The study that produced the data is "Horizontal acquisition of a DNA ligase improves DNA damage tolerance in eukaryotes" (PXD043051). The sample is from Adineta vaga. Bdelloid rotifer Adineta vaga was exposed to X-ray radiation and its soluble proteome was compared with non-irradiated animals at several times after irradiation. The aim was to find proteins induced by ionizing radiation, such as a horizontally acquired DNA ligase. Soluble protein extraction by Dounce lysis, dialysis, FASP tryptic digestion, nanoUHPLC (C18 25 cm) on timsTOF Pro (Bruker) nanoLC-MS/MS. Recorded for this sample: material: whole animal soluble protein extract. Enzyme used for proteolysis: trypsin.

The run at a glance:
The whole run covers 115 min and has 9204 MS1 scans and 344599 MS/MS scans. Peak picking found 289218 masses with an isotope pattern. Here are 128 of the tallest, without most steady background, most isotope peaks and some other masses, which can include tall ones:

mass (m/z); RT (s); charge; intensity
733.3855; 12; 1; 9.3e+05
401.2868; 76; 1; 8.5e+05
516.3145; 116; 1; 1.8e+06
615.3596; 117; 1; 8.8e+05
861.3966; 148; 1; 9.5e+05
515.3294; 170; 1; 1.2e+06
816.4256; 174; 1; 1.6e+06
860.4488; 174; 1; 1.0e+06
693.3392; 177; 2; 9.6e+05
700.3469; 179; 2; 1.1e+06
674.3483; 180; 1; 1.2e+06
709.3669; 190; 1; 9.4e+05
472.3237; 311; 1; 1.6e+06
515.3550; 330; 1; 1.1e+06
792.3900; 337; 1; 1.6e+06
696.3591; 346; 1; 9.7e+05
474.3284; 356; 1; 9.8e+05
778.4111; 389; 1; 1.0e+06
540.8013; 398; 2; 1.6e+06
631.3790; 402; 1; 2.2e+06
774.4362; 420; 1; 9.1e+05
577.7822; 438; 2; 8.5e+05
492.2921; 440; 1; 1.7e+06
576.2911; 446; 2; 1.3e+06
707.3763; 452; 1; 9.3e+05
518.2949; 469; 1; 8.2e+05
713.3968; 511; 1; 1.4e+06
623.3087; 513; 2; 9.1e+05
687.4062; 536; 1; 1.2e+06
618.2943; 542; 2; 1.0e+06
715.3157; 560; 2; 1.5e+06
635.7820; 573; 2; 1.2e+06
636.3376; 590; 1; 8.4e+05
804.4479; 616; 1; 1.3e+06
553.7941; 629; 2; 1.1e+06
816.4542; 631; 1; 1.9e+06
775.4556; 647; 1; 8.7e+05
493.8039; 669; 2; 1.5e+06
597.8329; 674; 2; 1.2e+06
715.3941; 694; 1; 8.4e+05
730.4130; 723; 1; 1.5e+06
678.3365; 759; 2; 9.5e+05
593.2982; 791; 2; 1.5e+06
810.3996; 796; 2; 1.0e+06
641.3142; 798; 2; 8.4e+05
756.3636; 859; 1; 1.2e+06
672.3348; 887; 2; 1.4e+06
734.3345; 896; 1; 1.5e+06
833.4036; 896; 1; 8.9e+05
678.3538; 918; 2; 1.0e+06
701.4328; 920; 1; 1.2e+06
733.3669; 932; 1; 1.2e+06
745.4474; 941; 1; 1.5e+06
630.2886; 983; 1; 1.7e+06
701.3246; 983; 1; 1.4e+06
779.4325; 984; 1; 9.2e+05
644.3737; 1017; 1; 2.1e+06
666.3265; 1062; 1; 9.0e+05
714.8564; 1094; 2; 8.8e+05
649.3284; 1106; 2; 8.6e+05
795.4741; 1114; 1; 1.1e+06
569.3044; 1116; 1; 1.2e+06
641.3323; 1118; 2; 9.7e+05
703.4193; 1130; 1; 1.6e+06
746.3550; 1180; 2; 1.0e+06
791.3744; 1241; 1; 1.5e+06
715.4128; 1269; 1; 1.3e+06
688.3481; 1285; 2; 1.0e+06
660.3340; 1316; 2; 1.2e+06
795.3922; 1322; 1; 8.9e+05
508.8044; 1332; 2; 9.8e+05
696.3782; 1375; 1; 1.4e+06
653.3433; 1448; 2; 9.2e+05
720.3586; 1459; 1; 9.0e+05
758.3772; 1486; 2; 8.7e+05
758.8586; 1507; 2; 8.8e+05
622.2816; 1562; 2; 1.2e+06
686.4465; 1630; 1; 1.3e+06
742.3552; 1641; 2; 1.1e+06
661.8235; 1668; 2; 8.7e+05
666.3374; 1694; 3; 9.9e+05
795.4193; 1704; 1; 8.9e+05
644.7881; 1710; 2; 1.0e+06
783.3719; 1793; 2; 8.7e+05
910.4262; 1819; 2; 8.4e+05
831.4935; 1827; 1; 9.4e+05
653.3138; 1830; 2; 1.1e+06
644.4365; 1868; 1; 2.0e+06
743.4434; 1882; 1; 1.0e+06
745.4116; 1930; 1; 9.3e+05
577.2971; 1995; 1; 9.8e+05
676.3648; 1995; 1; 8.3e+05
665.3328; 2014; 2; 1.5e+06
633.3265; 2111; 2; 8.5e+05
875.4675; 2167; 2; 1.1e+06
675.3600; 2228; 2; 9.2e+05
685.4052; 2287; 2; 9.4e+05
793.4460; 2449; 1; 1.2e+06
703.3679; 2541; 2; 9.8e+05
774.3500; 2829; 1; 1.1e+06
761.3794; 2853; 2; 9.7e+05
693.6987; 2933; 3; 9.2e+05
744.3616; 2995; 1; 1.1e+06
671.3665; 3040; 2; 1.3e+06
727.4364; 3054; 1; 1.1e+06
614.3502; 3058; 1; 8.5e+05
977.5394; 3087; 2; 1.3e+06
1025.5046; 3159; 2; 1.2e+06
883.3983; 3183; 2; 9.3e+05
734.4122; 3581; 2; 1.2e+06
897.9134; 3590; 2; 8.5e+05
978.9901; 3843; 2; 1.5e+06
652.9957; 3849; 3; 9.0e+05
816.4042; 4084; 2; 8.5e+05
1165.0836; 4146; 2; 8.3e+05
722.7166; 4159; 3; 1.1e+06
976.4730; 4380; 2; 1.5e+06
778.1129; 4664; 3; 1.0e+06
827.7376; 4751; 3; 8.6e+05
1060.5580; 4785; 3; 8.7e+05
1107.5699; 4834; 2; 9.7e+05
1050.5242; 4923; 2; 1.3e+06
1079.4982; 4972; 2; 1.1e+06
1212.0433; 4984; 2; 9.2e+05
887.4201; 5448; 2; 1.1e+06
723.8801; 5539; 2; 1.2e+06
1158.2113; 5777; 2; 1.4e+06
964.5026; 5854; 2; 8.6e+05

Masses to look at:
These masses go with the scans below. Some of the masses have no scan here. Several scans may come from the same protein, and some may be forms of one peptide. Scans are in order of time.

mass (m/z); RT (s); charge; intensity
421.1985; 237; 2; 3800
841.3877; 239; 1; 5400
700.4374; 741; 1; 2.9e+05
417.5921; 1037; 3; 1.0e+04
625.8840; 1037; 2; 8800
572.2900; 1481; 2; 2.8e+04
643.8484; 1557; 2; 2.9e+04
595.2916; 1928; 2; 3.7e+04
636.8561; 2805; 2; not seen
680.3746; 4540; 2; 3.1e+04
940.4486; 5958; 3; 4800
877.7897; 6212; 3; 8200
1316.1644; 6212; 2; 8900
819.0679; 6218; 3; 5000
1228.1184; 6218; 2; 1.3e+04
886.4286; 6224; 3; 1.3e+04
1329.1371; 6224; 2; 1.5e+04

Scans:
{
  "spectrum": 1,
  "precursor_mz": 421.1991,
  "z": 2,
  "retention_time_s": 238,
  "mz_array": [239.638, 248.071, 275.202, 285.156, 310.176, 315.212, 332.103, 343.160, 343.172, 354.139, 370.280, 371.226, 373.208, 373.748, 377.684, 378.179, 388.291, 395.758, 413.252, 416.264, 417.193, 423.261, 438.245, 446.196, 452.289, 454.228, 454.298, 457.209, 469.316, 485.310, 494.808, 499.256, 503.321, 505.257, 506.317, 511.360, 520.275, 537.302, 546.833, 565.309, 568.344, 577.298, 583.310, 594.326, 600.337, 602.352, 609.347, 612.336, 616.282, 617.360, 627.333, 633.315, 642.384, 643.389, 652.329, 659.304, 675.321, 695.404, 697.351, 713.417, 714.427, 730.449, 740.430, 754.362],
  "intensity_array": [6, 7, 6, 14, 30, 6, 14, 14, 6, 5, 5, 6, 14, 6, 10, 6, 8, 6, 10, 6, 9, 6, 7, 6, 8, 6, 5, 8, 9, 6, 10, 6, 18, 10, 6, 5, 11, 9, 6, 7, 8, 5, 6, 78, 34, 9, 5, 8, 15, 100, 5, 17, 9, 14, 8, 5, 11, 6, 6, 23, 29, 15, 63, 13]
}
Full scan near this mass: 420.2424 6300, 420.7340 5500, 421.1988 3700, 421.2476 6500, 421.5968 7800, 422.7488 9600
Likeliest peptide: SC(+57.02)GNIYK
P(correct): 0.99
Protein: Dynein beta chain, ciliary (EDS130_LOCUS5098, A0A813T3S5, Adineta ricciae)
Annotation: 248.071 -> b2 | 285.156 -> int(GNI) | 310.176 -> y2 | 332.103 -> int(C(+57.02)GN) | 377.684 -> y6 2+ | 423.261 -> y3 | 520.275 -> y4-NH3 | 537.302 -> y4 | 577.298 -> y5-NH3 | 594.326 -> y5 | 754.362 -> y6

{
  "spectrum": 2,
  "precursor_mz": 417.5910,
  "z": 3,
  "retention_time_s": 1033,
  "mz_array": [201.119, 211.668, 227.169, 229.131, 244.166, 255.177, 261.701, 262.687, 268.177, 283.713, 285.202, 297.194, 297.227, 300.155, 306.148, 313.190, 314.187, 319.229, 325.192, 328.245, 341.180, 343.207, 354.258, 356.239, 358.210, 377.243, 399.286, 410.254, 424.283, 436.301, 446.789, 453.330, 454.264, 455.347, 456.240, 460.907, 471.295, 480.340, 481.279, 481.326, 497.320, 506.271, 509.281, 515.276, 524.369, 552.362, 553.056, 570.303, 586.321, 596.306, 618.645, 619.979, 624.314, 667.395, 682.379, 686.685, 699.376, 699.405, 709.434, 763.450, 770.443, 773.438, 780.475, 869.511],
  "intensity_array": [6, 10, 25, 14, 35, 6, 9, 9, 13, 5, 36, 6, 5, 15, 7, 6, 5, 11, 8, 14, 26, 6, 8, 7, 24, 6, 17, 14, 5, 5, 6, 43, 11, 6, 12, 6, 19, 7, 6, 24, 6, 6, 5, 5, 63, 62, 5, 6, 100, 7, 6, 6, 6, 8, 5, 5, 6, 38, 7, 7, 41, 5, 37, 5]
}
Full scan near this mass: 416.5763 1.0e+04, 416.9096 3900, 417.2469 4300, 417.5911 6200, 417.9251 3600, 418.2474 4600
Likeliest peptide: RKPVAIDLNPK
P(correct): 0.99
Protein: Dynein beta chain, ciliary (EDS130_LOCUS5098, A0A813T3S5, Adineta ricciae)
Annotation: 244.166 -> y2 | 268.177 -> b2-NH3 | 285.202 -> b2 | 300.155 -> int(AID) | 341.180 -> y3-NH3 | 354.258 -> a3 | 358.210 -> y3 | 453.330 -> a4 | 454.264 -> y4-NH3 | 471.295 -> y4 | 481.326 -> b4 | 524.369 -> a5 | 552.362 -> b5 | 586.321 -> y5 | 682.379 -> y6-NH3 | 699.405 -> y6 | 763.450 -> b7-NH3 | 770.443 -> y7 | 780.475 -> b7 | 869.511 -> y8

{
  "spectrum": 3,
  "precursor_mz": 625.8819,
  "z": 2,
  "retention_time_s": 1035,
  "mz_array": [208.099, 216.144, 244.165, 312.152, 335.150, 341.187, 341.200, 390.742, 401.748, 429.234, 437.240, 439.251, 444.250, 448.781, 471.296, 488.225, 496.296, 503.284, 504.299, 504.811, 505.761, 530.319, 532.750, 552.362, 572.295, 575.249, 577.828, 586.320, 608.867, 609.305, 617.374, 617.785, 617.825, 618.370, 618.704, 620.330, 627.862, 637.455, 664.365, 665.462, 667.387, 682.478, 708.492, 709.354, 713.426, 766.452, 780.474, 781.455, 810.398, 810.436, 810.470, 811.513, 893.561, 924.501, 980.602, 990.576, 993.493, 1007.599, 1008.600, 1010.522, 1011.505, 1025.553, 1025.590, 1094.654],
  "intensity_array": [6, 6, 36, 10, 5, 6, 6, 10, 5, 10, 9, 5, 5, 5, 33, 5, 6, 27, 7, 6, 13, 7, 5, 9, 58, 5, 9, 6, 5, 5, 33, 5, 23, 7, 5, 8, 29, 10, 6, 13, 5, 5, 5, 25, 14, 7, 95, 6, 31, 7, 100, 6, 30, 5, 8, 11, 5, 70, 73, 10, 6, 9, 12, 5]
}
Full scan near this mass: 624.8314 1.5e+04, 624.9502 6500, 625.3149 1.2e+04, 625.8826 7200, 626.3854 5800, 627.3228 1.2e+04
Same neutral mass as scan 2, in a different charge state and at about the same time. Recurring here: that scan's b5, b7, y2, y4 and y5.
Likeliest peptide: RKPVAIDLNPK
P(correct): 0.99
Protein: Dynein beta chain, ciliary (EDS130_LOCUS5098, A0A813T3S5, Adineta ricciae)
Annotation: 244.165 -> y2 | 341.187 -> y3-NH3 | 341.200 -> y6-H2O 2+ | 390.742 -> b7 2+ | 471.296 -> y4 | 504.299 -> b9 2+ | 552.362 -> b5 | 586.320 -> y5 | 617.374 -> precursor-NH3 2+ | 780.474 -> b7 | 893.561 -> b8 | 990.576 -> b9-NH3 | 1007.599 -> b9 | 1008.600 -> b9 M+1 | 1094.654 -> y10

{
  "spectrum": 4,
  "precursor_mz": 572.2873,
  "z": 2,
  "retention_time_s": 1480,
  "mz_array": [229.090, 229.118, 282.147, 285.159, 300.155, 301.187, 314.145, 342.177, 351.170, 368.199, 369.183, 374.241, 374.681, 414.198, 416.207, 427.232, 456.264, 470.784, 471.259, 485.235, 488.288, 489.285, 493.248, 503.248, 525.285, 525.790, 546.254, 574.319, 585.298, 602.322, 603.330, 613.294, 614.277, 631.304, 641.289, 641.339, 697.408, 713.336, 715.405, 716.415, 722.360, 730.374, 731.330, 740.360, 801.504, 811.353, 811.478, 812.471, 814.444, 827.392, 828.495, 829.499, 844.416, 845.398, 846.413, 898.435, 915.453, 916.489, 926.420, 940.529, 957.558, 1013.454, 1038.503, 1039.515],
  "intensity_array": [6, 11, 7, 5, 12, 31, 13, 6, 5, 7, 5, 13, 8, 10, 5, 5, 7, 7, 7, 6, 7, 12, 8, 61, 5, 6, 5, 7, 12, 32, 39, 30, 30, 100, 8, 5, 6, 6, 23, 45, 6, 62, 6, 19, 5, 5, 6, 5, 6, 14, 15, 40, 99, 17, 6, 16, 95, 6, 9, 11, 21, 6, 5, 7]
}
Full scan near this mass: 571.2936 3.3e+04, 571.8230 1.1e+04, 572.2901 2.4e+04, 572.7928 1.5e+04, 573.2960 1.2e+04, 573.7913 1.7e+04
Likeliest peptide: DLANVQSDGPK
P(correct): 0.99
Protein: Dynein beta chain, ciliary (EDS130_LOCUS5098, A0A813T3S5, Adineta ricciae)
Annotation: 229.118 -> b2 | 282.147 -> b3-H2O | 300.155 -> b3 | 301.187 -> y3 | 342.177 -> int(NVQ) | 414.198 -> b4 | 485.235 -> y5-H2O | 503.248 -> y5 | 613.294 -> y6-H2O | 614.277 -> y6-NH3 | 631.304 -> y6 | 730.374 -> y7 | 827.392 -> y8-NH3 | 844.416 -> y8 | 898.435 -> y9-NH3 | 915.453 -> y9

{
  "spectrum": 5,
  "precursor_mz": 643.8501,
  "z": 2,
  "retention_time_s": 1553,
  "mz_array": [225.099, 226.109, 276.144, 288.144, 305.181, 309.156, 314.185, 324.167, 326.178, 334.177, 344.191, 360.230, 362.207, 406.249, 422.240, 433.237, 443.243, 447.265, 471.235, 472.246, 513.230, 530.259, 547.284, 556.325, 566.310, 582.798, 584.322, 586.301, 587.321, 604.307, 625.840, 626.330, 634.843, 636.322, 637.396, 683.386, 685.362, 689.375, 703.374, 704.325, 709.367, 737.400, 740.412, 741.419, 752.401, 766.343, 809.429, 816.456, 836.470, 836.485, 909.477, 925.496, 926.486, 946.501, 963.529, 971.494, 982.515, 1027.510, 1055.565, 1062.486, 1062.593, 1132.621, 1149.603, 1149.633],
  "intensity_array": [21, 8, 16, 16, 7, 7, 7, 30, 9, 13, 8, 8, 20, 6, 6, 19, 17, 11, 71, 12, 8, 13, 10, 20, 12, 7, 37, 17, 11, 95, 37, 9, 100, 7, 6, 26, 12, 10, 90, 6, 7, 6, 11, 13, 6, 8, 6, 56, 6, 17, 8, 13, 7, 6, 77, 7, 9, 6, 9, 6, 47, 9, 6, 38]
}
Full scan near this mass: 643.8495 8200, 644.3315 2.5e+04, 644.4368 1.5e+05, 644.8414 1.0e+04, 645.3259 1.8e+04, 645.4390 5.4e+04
Likeliest peptide: HSVFIVGNAGTGK
P(correct): 0.99
Protein: Dynein beta chain, ciliary (EDS130_LOCUS5098, A0A813T3S5, Adineta ricciae)
Annotation: 225.099 -> b2 | 305.181 -> y3 | 324.167 -> b3 | 334.177 -> int(SVF) | 344.191 -> y4-H2O | 360.230 -> int(VFI) | 362.207 -> y4 | 433.237 -> y5 | 443.243 -> a4 | 471.235 -> b4 | 530.259 -> y6-NH3 | 547.284 -> y6 | 556.325 -> a5 | 566.310 -> b5-H2O | 584.322 -> b5 | 586.301 -> y7-H2O | 604.307 -> y7 | 634.843 -> precursor-H2O 2+ | 683.386 -> b6 | 685.362 -> y8-H2O | 703.374 -> y8 | 740.412 -> b7 | 816.456 -> y9 | 925.496 -> b9 | 946.501 -> y10-NH3 | 963.529 -> y10 | 982.515 -> b10 | 1062.593 -> y11 | 1132.621 -> y12-NH3 | 1149.633 -> y12

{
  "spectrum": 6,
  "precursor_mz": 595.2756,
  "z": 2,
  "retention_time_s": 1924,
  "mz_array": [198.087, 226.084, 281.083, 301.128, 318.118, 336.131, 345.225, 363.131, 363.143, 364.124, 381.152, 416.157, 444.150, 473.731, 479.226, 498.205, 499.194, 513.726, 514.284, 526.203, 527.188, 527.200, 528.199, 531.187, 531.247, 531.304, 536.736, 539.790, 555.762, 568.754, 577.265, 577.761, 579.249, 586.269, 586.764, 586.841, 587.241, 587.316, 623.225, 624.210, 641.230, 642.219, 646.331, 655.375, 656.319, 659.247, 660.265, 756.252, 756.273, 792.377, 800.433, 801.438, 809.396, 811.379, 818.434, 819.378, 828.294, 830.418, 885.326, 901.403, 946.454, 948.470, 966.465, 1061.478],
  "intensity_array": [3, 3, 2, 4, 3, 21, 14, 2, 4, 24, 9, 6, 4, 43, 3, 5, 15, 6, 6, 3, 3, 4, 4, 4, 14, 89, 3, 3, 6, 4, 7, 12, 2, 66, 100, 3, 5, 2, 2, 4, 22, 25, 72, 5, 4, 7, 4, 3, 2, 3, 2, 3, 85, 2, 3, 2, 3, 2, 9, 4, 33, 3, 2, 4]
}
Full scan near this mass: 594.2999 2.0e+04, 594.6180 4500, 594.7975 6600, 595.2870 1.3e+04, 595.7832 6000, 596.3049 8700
Likeliest peptide: QDHYDWGLR
P(correct): 0.99
Protein: Dynein beta chain, ciliary (EDS130_LOCUS5098, A0A813T3S5, Adineta ricciae)
Annotation: 226.084 -> b2-H2O | 301.128 -> int(HY) | 345.225 -> y3 | 363.143 -> b3-H2O | 364.124 -> b3-NH3 | 381.152 -> b3 | 416.157 -> int(DHY) | 473.731 -> y7 2+ | 514.284 -> y4-NH3 | 526.203 -> b4-H2O | 527.188 -> b4-NH3 | 531.187 -> int(DHYD) | 531.247 -> y8 2+ | 531.304 -> y4 | 586.269 -> precursor-H2O 2+ | 586.764 -> precursor-NH3 2+ | 641.230 -> b5-H2O | 642.219 -> b5-NH3 | 646.331 -> y5 | 659.247 -> b5 | 792.377 -> y6-NH3 | 809.396 -> y6 | 828.294 -> b6-NH3 | 885.326 -> b7-NH3 | 946.454 -> y7 | 1061.478 -> y8

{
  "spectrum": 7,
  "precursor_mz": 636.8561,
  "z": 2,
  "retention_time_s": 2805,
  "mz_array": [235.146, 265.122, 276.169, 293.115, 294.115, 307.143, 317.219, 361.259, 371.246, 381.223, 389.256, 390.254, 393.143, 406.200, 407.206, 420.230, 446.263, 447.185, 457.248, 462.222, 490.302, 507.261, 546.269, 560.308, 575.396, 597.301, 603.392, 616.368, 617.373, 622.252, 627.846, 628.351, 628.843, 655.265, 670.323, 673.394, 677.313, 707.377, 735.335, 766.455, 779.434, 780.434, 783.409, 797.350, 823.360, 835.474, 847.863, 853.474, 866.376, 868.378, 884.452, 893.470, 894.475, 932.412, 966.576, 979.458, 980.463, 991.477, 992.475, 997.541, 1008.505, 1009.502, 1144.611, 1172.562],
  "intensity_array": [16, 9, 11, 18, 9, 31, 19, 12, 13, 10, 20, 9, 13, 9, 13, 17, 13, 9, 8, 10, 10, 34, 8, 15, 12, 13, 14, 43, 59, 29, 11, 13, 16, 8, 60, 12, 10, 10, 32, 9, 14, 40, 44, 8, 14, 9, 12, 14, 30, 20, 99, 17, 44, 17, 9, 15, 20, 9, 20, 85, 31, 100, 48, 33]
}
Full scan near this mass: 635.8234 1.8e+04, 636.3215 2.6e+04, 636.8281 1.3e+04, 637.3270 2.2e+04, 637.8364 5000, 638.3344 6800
Likeliest peptide: KFITLYSLC(+57.02)K
P(correct): 0.99
Protein: Dynein beta chain, ciliary (EDS130_LOCUS5098, A0A813T3S5, Adineta ricciae)
Annotation: 276.169 -> b2 | 307.143 -> y2 | 361.259 -> a3 | 371.246 -> b3-H2O | 389.256 -> b3 | 420.230 -> y3 | 490.302 -> b4 | 507.261 -> y4 | 575.396 -> a5 | 603.392 -> b5 | 627.846 -> precursor-H2O 2+ | 628.351 -> precursor-NH3 2+ | 670.323 -> y5 | 766.455 -> b6 | 783.409 -> y6 | 835.474 -> b7-H2O | 853.474 -> b7 | 884.452 -> y7 | 966.576 -> b8 | 997.541 -> y8 | 1144.611 -> y9
Likely interfering peptide: VYDNYGLEGLK (2+, m/z 635.82): 317.219 -> y3 | 446.263 -> y4 | 616.368 -> y6 | 779.434 -> y7 | 893.470 -> y8 | 1008.505 -> y9

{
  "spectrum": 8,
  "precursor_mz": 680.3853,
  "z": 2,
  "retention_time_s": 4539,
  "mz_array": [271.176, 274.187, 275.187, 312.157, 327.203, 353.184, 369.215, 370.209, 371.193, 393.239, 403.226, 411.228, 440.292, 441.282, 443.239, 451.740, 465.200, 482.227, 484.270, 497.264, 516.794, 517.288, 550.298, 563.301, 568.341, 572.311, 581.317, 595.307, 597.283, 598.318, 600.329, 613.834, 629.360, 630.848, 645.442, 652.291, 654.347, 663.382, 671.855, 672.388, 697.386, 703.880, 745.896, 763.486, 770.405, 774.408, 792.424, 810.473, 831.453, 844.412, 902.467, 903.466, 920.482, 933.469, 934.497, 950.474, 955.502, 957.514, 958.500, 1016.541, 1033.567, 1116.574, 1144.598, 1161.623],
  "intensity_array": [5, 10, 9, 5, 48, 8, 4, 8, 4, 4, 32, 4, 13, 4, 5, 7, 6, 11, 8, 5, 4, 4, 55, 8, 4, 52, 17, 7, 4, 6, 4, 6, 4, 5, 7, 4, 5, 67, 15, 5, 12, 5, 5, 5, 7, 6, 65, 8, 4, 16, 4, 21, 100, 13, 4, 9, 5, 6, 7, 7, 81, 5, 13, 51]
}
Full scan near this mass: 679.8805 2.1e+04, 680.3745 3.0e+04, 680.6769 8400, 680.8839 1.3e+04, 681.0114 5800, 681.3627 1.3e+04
Likeliest peptide: VVQLQELFEVR
P(correct): 0.99
Protein: Dynein beta chain, ciliary (EDS130_LOCUS5098, A0A813T3S5, Adineta ricciae)
Annotation: 274.187 -> y2 | 327.203 -> b3 | 353.184 -> int(LQE-H2O) | 370.209 -> int(QLQ) | 371.193 -> int(LQE) | 403.226 -> y3 | 451.740 -> y7-H2O 2+ | 517.288 -> y8 2+ | 550.298 -> y4 | 568.341 -> b5 | 572.311 -> y9-H2O 2+ | 581.317 -> y9 2+ | 630.848 -> y10 2+ | 663.382 -> y5 | 697.386 -> b6 | 774.408 -> y6-H2O | 792.424 -> y6 | 810.473 -> b7 | 902.467 -> y7-H2O | 920.482 -> y7 | 1016.541 -> y8-NH3 | 1033.567 -> y8 | 1144.598 -> y9-NH3 | 1161.623 -> y9

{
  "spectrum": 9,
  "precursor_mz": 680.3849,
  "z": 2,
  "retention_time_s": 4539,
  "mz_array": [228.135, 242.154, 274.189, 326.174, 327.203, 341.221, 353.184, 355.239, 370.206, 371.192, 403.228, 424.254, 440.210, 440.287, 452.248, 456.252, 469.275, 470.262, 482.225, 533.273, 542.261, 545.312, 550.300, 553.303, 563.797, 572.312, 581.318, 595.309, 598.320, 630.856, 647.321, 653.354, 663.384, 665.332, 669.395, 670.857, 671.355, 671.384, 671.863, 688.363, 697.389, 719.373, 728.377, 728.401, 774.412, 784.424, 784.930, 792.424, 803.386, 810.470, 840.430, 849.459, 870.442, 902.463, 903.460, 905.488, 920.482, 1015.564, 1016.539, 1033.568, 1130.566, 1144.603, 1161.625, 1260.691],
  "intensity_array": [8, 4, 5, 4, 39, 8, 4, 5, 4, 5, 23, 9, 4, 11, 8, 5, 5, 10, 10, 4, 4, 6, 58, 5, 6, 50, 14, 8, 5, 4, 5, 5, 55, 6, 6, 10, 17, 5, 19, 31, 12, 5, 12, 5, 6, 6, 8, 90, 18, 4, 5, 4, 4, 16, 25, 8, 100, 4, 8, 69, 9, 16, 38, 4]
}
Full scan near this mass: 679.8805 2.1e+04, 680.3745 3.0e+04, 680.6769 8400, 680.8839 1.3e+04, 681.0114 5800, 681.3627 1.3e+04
The same precursor as scan 8 and at about the same time. Recurring here: scan 8's y4, y5, y6, y7, y8, y9, y9 2+ and y10 2+.
Likeliest peptide: VVQLQELFEVR
P(correct): 0.99
Protein: Dynein beta chain, ciliary (EDS130_LOCUS5098, A0A813T3S5, Adineta ricciae)
Annotation: 228.135 -> int(VQ) | 274.189 -> y2 | 327.203 -> b3 | 341.221 -> int(VQL) | 353.184 -> int(LQE-H2O) | 370.206 -> int(QLQ) | 371.192 -> int(LQE) | 403.228 -> y3 | 440.287 -> b4 | 469.275 -> int(VQLQ) | 533.273 -> y4-NH3 | 550.300 -> y4 | 572.312 -> y9-H2O 2+ | 581.318 -> y9 2+ | 630.856 -> y10 2+ | 663.384 -> y5 | 669.395 -> a6 | 671.384 -> precursor-H2O 2+ | 697.389 -> b6 | 774.412 -> y6-H2O | 792.424 -> y6 | 810.470 -> b7 | 902.463 -> y7-H2O | 903.460 -> y7-NH3 | 920.482 -> y7 | 1015.564 -> y8-H2O | 1016.539 -> y8-NH3 | 1033.568 -> y8 | 1144.603 -> y9-NH3 | 1161.625 -> y9 | 1260.691 -> y10

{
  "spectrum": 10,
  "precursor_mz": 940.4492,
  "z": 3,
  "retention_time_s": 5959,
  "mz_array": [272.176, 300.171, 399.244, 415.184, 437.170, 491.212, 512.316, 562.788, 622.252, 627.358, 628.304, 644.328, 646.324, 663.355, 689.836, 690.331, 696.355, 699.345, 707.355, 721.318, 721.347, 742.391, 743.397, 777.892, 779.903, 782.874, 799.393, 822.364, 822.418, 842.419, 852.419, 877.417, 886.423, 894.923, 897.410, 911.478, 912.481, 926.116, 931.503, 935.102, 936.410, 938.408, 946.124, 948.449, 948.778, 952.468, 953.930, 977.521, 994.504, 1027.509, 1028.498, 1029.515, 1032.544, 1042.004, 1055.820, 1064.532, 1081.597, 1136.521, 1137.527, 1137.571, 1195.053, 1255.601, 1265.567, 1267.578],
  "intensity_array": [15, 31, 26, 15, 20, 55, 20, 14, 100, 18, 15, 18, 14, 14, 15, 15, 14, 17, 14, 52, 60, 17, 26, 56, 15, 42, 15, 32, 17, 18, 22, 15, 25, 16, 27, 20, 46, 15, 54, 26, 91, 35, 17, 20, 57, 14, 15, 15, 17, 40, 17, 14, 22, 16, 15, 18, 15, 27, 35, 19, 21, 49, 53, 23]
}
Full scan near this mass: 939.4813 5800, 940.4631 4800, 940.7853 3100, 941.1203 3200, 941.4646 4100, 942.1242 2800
Likeliest peptide: WIVLDGDIDPMWIESLNTVMDDNK
P(correct): 0.99
Protein: Dynein beta chain, ciliary (EDS130_LOCUS5098, A0A813T3S5, Adineta ricciae)
Annotation: 272.176 -> a2 | 300.171 -> b2 | 399.244 -> b3 | 491.212 -> y4 | 512.316 -> b4 | 622.252 -> y5 | 627.358 -> b5 | 689.836 -> y12 2+ | 721.318 -> y6 | 782.874 -> y13 2+ | 799.393 -> b7 | 822.364 -> y7 | 912.481 -> b8 | 936.410 -> y8 | 1027.509 -> b9 | 1136.521 -> y10 | 1137.527 -> y10 M+1 | 1255.601 -> b11 | 1265.567 -> y11

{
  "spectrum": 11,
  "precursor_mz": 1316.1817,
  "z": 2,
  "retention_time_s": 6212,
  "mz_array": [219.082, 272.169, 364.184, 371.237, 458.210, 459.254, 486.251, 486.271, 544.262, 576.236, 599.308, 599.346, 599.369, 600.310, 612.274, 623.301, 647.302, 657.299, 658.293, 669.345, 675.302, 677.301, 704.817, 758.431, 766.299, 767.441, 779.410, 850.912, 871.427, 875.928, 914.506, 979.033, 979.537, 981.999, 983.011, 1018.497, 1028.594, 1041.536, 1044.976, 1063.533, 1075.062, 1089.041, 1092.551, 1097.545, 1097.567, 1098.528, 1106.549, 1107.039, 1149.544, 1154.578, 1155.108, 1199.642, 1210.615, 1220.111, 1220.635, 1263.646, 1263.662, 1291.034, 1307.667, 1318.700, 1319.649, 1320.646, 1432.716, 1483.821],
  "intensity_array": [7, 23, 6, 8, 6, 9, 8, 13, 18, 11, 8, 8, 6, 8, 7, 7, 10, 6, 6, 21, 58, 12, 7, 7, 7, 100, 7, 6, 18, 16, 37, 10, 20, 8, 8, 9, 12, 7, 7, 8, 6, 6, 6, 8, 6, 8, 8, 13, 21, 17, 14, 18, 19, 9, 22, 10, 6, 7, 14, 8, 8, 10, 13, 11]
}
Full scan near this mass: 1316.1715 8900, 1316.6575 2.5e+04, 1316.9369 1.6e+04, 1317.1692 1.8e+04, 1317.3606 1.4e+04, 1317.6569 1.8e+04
Likeliest peptide: IVTDDMPVFMGLIGDLFPALDVPR
P(correct): 0.99
Protein: Dynein beta chain, ciliary (EDS130_LOCUS5098, A0A813T3S5, Adineta ricciae)
Annotation: 272.169 -> y2 | 371.237 -> y3 | 486.271 -> y4 | 544.262 -> b5 | 599.346 -> y5 | 657.299 -> b6-H2O | 675.302 -> b6 | 767.441 -> y7 | 871.427 -> b8 | 914.506 -> y8 | 979.033 -> y18 2+ | 979.537 -> y18 2+ M+1 | 1018.497 -> b9 | 1149.544 -> b10 | 1199.642 -> y11 | 1307.667 -> precursor-NH3 2+ | 1319.649 -> b12 | 1320.646 -> b12 M+1 | 1432.716 -> b13

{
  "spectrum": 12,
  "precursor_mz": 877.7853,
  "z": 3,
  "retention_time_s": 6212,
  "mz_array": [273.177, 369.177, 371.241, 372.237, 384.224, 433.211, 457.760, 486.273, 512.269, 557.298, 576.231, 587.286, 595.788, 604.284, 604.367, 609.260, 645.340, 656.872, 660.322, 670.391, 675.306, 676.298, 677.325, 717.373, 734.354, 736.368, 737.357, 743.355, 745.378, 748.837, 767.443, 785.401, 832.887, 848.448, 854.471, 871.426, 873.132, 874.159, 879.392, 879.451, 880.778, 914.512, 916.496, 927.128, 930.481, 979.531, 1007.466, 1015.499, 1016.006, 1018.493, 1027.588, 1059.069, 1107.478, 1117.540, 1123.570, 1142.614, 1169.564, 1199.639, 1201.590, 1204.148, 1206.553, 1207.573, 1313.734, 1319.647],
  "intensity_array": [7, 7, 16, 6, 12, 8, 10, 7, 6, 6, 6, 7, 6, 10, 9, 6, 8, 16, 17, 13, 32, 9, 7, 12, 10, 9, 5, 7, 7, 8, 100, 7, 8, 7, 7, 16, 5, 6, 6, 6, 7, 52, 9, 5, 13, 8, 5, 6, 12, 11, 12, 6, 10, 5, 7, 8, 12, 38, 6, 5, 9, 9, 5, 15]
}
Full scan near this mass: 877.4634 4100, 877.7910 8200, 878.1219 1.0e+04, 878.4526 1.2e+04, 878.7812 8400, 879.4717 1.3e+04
The same neutral mass as scan 11, in a different charge state and at about the same time. Recurring here: scan 11's b8, b9, b12, y3, y4, y7, y8 and y11.
Likeliest peptide: IVTDDMPVFMGLIGDLFPALDVPR
P(correct): 0.99
Protein: Dynein beta chain, ciliary (EDS130_LOCUS5098, A0A813T3S5, Adineta ricciae)
Annotation: 371.241 -> y3 | 384.224 -> y7 2+ | 433.211 -> int(GDLF) | 457.760 -> y8 2+ | 486.273 -> y4 | 645.340 -> int(PVFMGL) | 656.872 -> y12 2+ | 670.391 -> y6 | 675.306 -> b6 | 767.443 -> y7 | 871.426 -> b8 | 914.512 -> y8 | 1018.493 -> b9 | 1027.588 -> y9 | 1142.614 -> y10 | 1199.639 -> y11 | 1201.590 -> y22-NH3 2+ | 1206.553 -> b11 | 1319.647 -> b12

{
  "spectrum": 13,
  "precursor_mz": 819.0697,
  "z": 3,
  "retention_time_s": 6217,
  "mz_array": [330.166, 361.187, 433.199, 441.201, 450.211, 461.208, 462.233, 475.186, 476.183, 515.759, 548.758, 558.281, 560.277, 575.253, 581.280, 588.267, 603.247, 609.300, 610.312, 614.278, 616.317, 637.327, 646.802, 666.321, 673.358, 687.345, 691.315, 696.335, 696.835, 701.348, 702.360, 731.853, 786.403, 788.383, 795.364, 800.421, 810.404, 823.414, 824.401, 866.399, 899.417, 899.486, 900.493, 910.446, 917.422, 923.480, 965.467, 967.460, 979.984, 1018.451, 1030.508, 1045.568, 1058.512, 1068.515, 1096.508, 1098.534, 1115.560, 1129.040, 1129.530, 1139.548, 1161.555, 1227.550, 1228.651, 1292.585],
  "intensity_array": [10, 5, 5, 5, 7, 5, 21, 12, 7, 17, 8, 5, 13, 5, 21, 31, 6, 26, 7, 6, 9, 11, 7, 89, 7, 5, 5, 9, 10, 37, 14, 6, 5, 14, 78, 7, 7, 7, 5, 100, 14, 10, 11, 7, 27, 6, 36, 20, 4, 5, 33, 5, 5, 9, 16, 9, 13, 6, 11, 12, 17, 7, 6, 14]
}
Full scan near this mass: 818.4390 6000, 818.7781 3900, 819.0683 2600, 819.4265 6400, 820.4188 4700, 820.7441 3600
Likeliest peptide: VVPDFDLISEIMMVAEGFTDAR
P(correct): 0.99
Protein: Dynein beta chain, ciliary (EDS130_LOCUS5098, A0A813T3S5, Adineta ricciae)
Annotation: 330.166 -> int(ISE) | 361.187 -> y3 | 461.208 -> int(SEIM) | 462.233 -> y4 | 548.758 -> y10 2+ | 588.267 -> int(PDFDL) | 609.300 -> y5 | 614.278 -> y11 2+ | 666.321 -> y6 | 701.348 -> int(PDFDLI) | 786.403 -> b7 | 795.364 -> y7 | 866.399 -> y8 | 899.486 -> b8 | 900.493 -> b8 M+1 | 965.467 -> y9 | 1096.508 -> y10 | 1115.560 -> b10 | 1227.550 -> y11 | 1228.651 -> b11

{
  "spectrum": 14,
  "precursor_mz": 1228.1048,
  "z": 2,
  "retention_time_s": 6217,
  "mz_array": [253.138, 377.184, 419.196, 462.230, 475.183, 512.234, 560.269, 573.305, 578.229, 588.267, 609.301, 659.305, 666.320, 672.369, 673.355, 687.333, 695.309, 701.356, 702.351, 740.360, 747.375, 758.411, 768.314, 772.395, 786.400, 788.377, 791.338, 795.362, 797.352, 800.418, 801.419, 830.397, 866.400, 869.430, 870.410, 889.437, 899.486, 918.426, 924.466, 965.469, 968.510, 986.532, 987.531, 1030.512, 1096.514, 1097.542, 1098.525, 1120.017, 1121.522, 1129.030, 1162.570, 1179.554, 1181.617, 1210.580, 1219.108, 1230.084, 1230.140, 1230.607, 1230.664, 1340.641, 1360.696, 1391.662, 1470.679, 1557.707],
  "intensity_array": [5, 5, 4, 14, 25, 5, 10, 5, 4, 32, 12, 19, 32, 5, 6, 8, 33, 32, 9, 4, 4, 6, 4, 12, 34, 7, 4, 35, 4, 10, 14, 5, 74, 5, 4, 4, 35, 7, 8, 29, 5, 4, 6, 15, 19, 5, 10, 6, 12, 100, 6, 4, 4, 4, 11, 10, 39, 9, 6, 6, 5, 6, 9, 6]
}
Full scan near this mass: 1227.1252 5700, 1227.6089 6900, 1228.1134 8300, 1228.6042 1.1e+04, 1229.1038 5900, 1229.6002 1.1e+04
Same neutral mass as scan 13, at another charge and at about the same time. The peaks in common include scan 13's b8, y4, y5, y6, y7, y8, y9 and y10.
Likeliest peptide: VVPDFDLISEIMMVAEGFTDAR
P(correct): 0.99
Protein: Dynein beta chain, ciliary (EDS130_LOCUS5098, A0A813T3S5, Adineta ricciae)
Annotation: 462.230 -> y4 | 475.183 -> int(PDFD) | 588.267 -> int(PDFDL) | 609.301 -> y5 | 666.320 -> y6 | 758.411 -> a7 | 786.400 -> b7 | 795.362 -> y7 | 866.400 -> y8 | 899.486 -> b8 | 965.469 -> y9 | 968.510 -> b9-H2O | 1096.514 -> y10 | 1097.542 -> b10-H2O | 1120.017 -> y20-H2O 2+ | 1129.030 -> y20 2+ | 1340.641 -> y12

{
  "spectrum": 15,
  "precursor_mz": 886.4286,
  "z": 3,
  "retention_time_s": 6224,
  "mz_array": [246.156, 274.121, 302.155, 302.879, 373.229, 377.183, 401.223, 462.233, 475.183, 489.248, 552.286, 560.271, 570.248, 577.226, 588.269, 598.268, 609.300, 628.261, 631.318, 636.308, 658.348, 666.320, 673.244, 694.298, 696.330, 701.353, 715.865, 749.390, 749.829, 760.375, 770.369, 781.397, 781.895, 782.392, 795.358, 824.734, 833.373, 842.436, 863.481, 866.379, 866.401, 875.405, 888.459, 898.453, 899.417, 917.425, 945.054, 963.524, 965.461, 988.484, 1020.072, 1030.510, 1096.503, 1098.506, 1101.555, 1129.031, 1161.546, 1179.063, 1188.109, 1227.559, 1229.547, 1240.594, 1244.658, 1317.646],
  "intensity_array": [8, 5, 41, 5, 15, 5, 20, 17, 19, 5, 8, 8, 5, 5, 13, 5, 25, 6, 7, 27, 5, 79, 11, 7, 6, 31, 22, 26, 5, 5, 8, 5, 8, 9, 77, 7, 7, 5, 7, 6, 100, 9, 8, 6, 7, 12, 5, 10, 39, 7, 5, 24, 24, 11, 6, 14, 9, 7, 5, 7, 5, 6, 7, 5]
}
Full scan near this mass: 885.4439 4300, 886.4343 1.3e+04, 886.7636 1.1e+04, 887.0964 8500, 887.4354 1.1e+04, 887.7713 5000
Against scan 14, this peptide measures about 202.07 Da heavier. Shared peaks include scan 14's y4, y5, y6, y7, y8, y9, y10 and y20 2+. Shifted by that mass: that scan's b7 to 988.484 (b9 here), b8 to 1101.555 (b10 here).
Likeliest peptide: AMVVPDFDLISEIMMVAEGFTDAR
P(correct): 0.99
Protein: Dynein beta chain, ciliary (EDS130_LOCUS5098, A0A813T3S5, Adineta ricciae)
Annotation: 246.156 -> y2 | 302.155 -> b3 | 373.229 -> a4 | 401.223 -> b4 | 462.233 -> y4 | 475.183 -> int(PDFD) | 588.269 -> int(PDFDL) | 609.300 -> y5 | 666.320 -> y6 | 701.353 -> int(PDFDLI) | 760.375 -> b7 | 795.358 -> y7 | 866.401 -> y8 | 875.405 -> b8 | 965.461 -> y9 | 988.484 -> b9 | 1096.503 -> y10 | 1101.555 -> b10 | 1129.031 -> y20 2+ | 1227.559 -> y11 | 1317.646 -> b12

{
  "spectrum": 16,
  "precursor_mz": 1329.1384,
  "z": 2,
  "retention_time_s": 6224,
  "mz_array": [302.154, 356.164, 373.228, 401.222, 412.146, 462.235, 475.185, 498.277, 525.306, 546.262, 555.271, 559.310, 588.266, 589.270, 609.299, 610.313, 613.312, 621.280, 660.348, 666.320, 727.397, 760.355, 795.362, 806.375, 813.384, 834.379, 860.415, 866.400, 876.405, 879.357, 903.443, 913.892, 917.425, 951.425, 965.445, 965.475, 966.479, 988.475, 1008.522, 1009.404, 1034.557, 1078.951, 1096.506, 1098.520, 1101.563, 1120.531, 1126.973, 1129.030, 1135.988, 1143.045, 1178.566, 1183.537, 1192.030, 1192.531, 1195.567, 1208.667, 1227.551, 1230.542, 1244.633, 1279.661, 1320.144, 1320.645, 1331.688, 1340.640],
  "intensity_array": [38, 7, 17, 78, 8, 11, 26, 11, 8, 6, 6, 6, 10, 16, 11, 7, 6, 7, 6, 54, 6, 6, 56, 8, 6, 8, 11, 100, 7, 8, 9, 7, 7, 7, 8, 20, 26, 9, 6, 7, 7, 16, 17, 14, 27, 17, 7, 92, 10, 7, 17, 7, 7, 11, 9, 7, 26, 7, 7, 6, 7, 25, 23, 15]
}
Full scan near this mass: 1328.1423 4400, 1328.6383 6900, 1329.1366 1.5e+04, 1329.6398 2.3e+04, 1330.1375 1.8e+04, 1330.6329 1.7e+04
Same neutral mass as scan 15, at another charge and at about the same time. Shared peaks include scan 15's y5, y6, y7, y8, y9, y10, y11 and y20 2+.
Likeliest peptide: AMVVPDFDLISEIMMVAEGFTDAR
P(correct): 0.99
Protein: Dynein beta chain, ciliary (EDS130_LOCUS5098, A0A813T3S5, Adineta ricciae)
Annotation: 302.154 -> b3 | 373.228 -> a4 | 401.222 -> b4 | 462.235 -> y4 | 475.185 -> int(PDFD) | 498.277 -> b5 | 588.266 -> int(PDFDL) | 609.299 -> y5 | 613.312 -> b6 | 666.320 -> y6 | 795.362 -> y7 | 866.400 -> y8 | 965.475 -> y9 | 988.475 -> b9 | 1096.506 -> y10 | 1101.563 -> b10 | 1120.531 -> y20-NH3 2+ | 1129.030 -> y20 2+ | 1178.566 -> y21 2+ | 1227.551 -> y11 | 1320.144 -> precursor-H2O 2+ | 1320.645 -> precursor-NH3 2+ | 1340.640 -> y12

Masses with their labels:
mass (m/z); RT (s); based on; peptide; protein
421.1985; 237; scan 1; SC(+57.02)GNIYK; Dynein beta chain, ciliary (A0A813T3S5)
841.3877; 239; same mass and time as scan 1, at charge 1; SC(+57.02)GNIYK; Dynein beta chain, ciliary (A0A813T3S5)
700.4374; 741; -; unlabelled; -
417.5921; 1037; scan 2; RKPVAIDLNPK; Dynein beta chain, ciliary (A0A813T3S5)
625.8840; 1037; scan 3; RKPVAIDLNPK; Dynein beta chain, ciliary (A0A813T3S5)
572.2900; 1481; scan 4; DLANVQSDGPK; Dynein beta chain, ciliary (A0A813T3S5)
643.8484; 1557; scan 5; HSVFIVGNAGTGK; Dynein beta chain, ciliary (A0A813T3S5)
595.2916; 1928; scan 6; QDHYDWGLR; Dynein beta chain, ciliary (A0A813T3S5)
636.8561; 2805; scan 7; KFITLYSLC(+57.02)K; Dynein beta chain, ciliary (A0A813T3S5)
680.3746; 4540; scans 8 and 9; VVQLQELFEVR; Dynein beta chain, ciliary (A0A813T3S5)
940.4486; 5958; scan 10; WIVLDGDIDPMWIESLNTVMDDNK; Dynein beta chain, ciliary (A0A813T3S5)
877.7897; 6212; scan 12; IVTDDMPVFMGLIGDLFPALDVPR; Dynein beta chain, ciliary (A0A813T3S5)
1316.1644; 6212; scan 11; IVTDDMPVFMGLIGDLFPALDVPR; Dynein beta chain, ciliary (A0A813T3S5)
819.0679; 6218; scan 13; VVPDFDLISEIMMVAEGFTDAR; Dynein beta chain, ciliary (A0A813T3S5)
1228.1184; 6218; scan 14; VVPDFDLISEIMMVAEGFTDAR; Dynein beta chain, ciliary (A0A813T3S5)
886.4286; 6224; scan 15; AMVVPDFDLISEIMMVAEGFTDAR; Dynein beta chain, ciliary (A0A813T3S5)
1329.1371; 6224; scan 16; AMVVPDFDLISEIMMVAEGFTDAR; Dynein beta chain, ciliary (A0A813T3S5)

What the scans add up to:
- Scans 1, 2, 3, 4, 5, 6, 7, 8, 9, 10, 11, 12, 13, 14, 15 and 16: 11 peptides of Dynein beta chain, ciliary (EDS130_LOCUS5098, A0A813T3S5, Adineta ricciae). These scans cover residues 1922-1928, 2012-2035, 2040-2049, 2055-2063, 2100-2123, 2152-2175, 2191-2201 and 2230-2264 of its 4558 residues.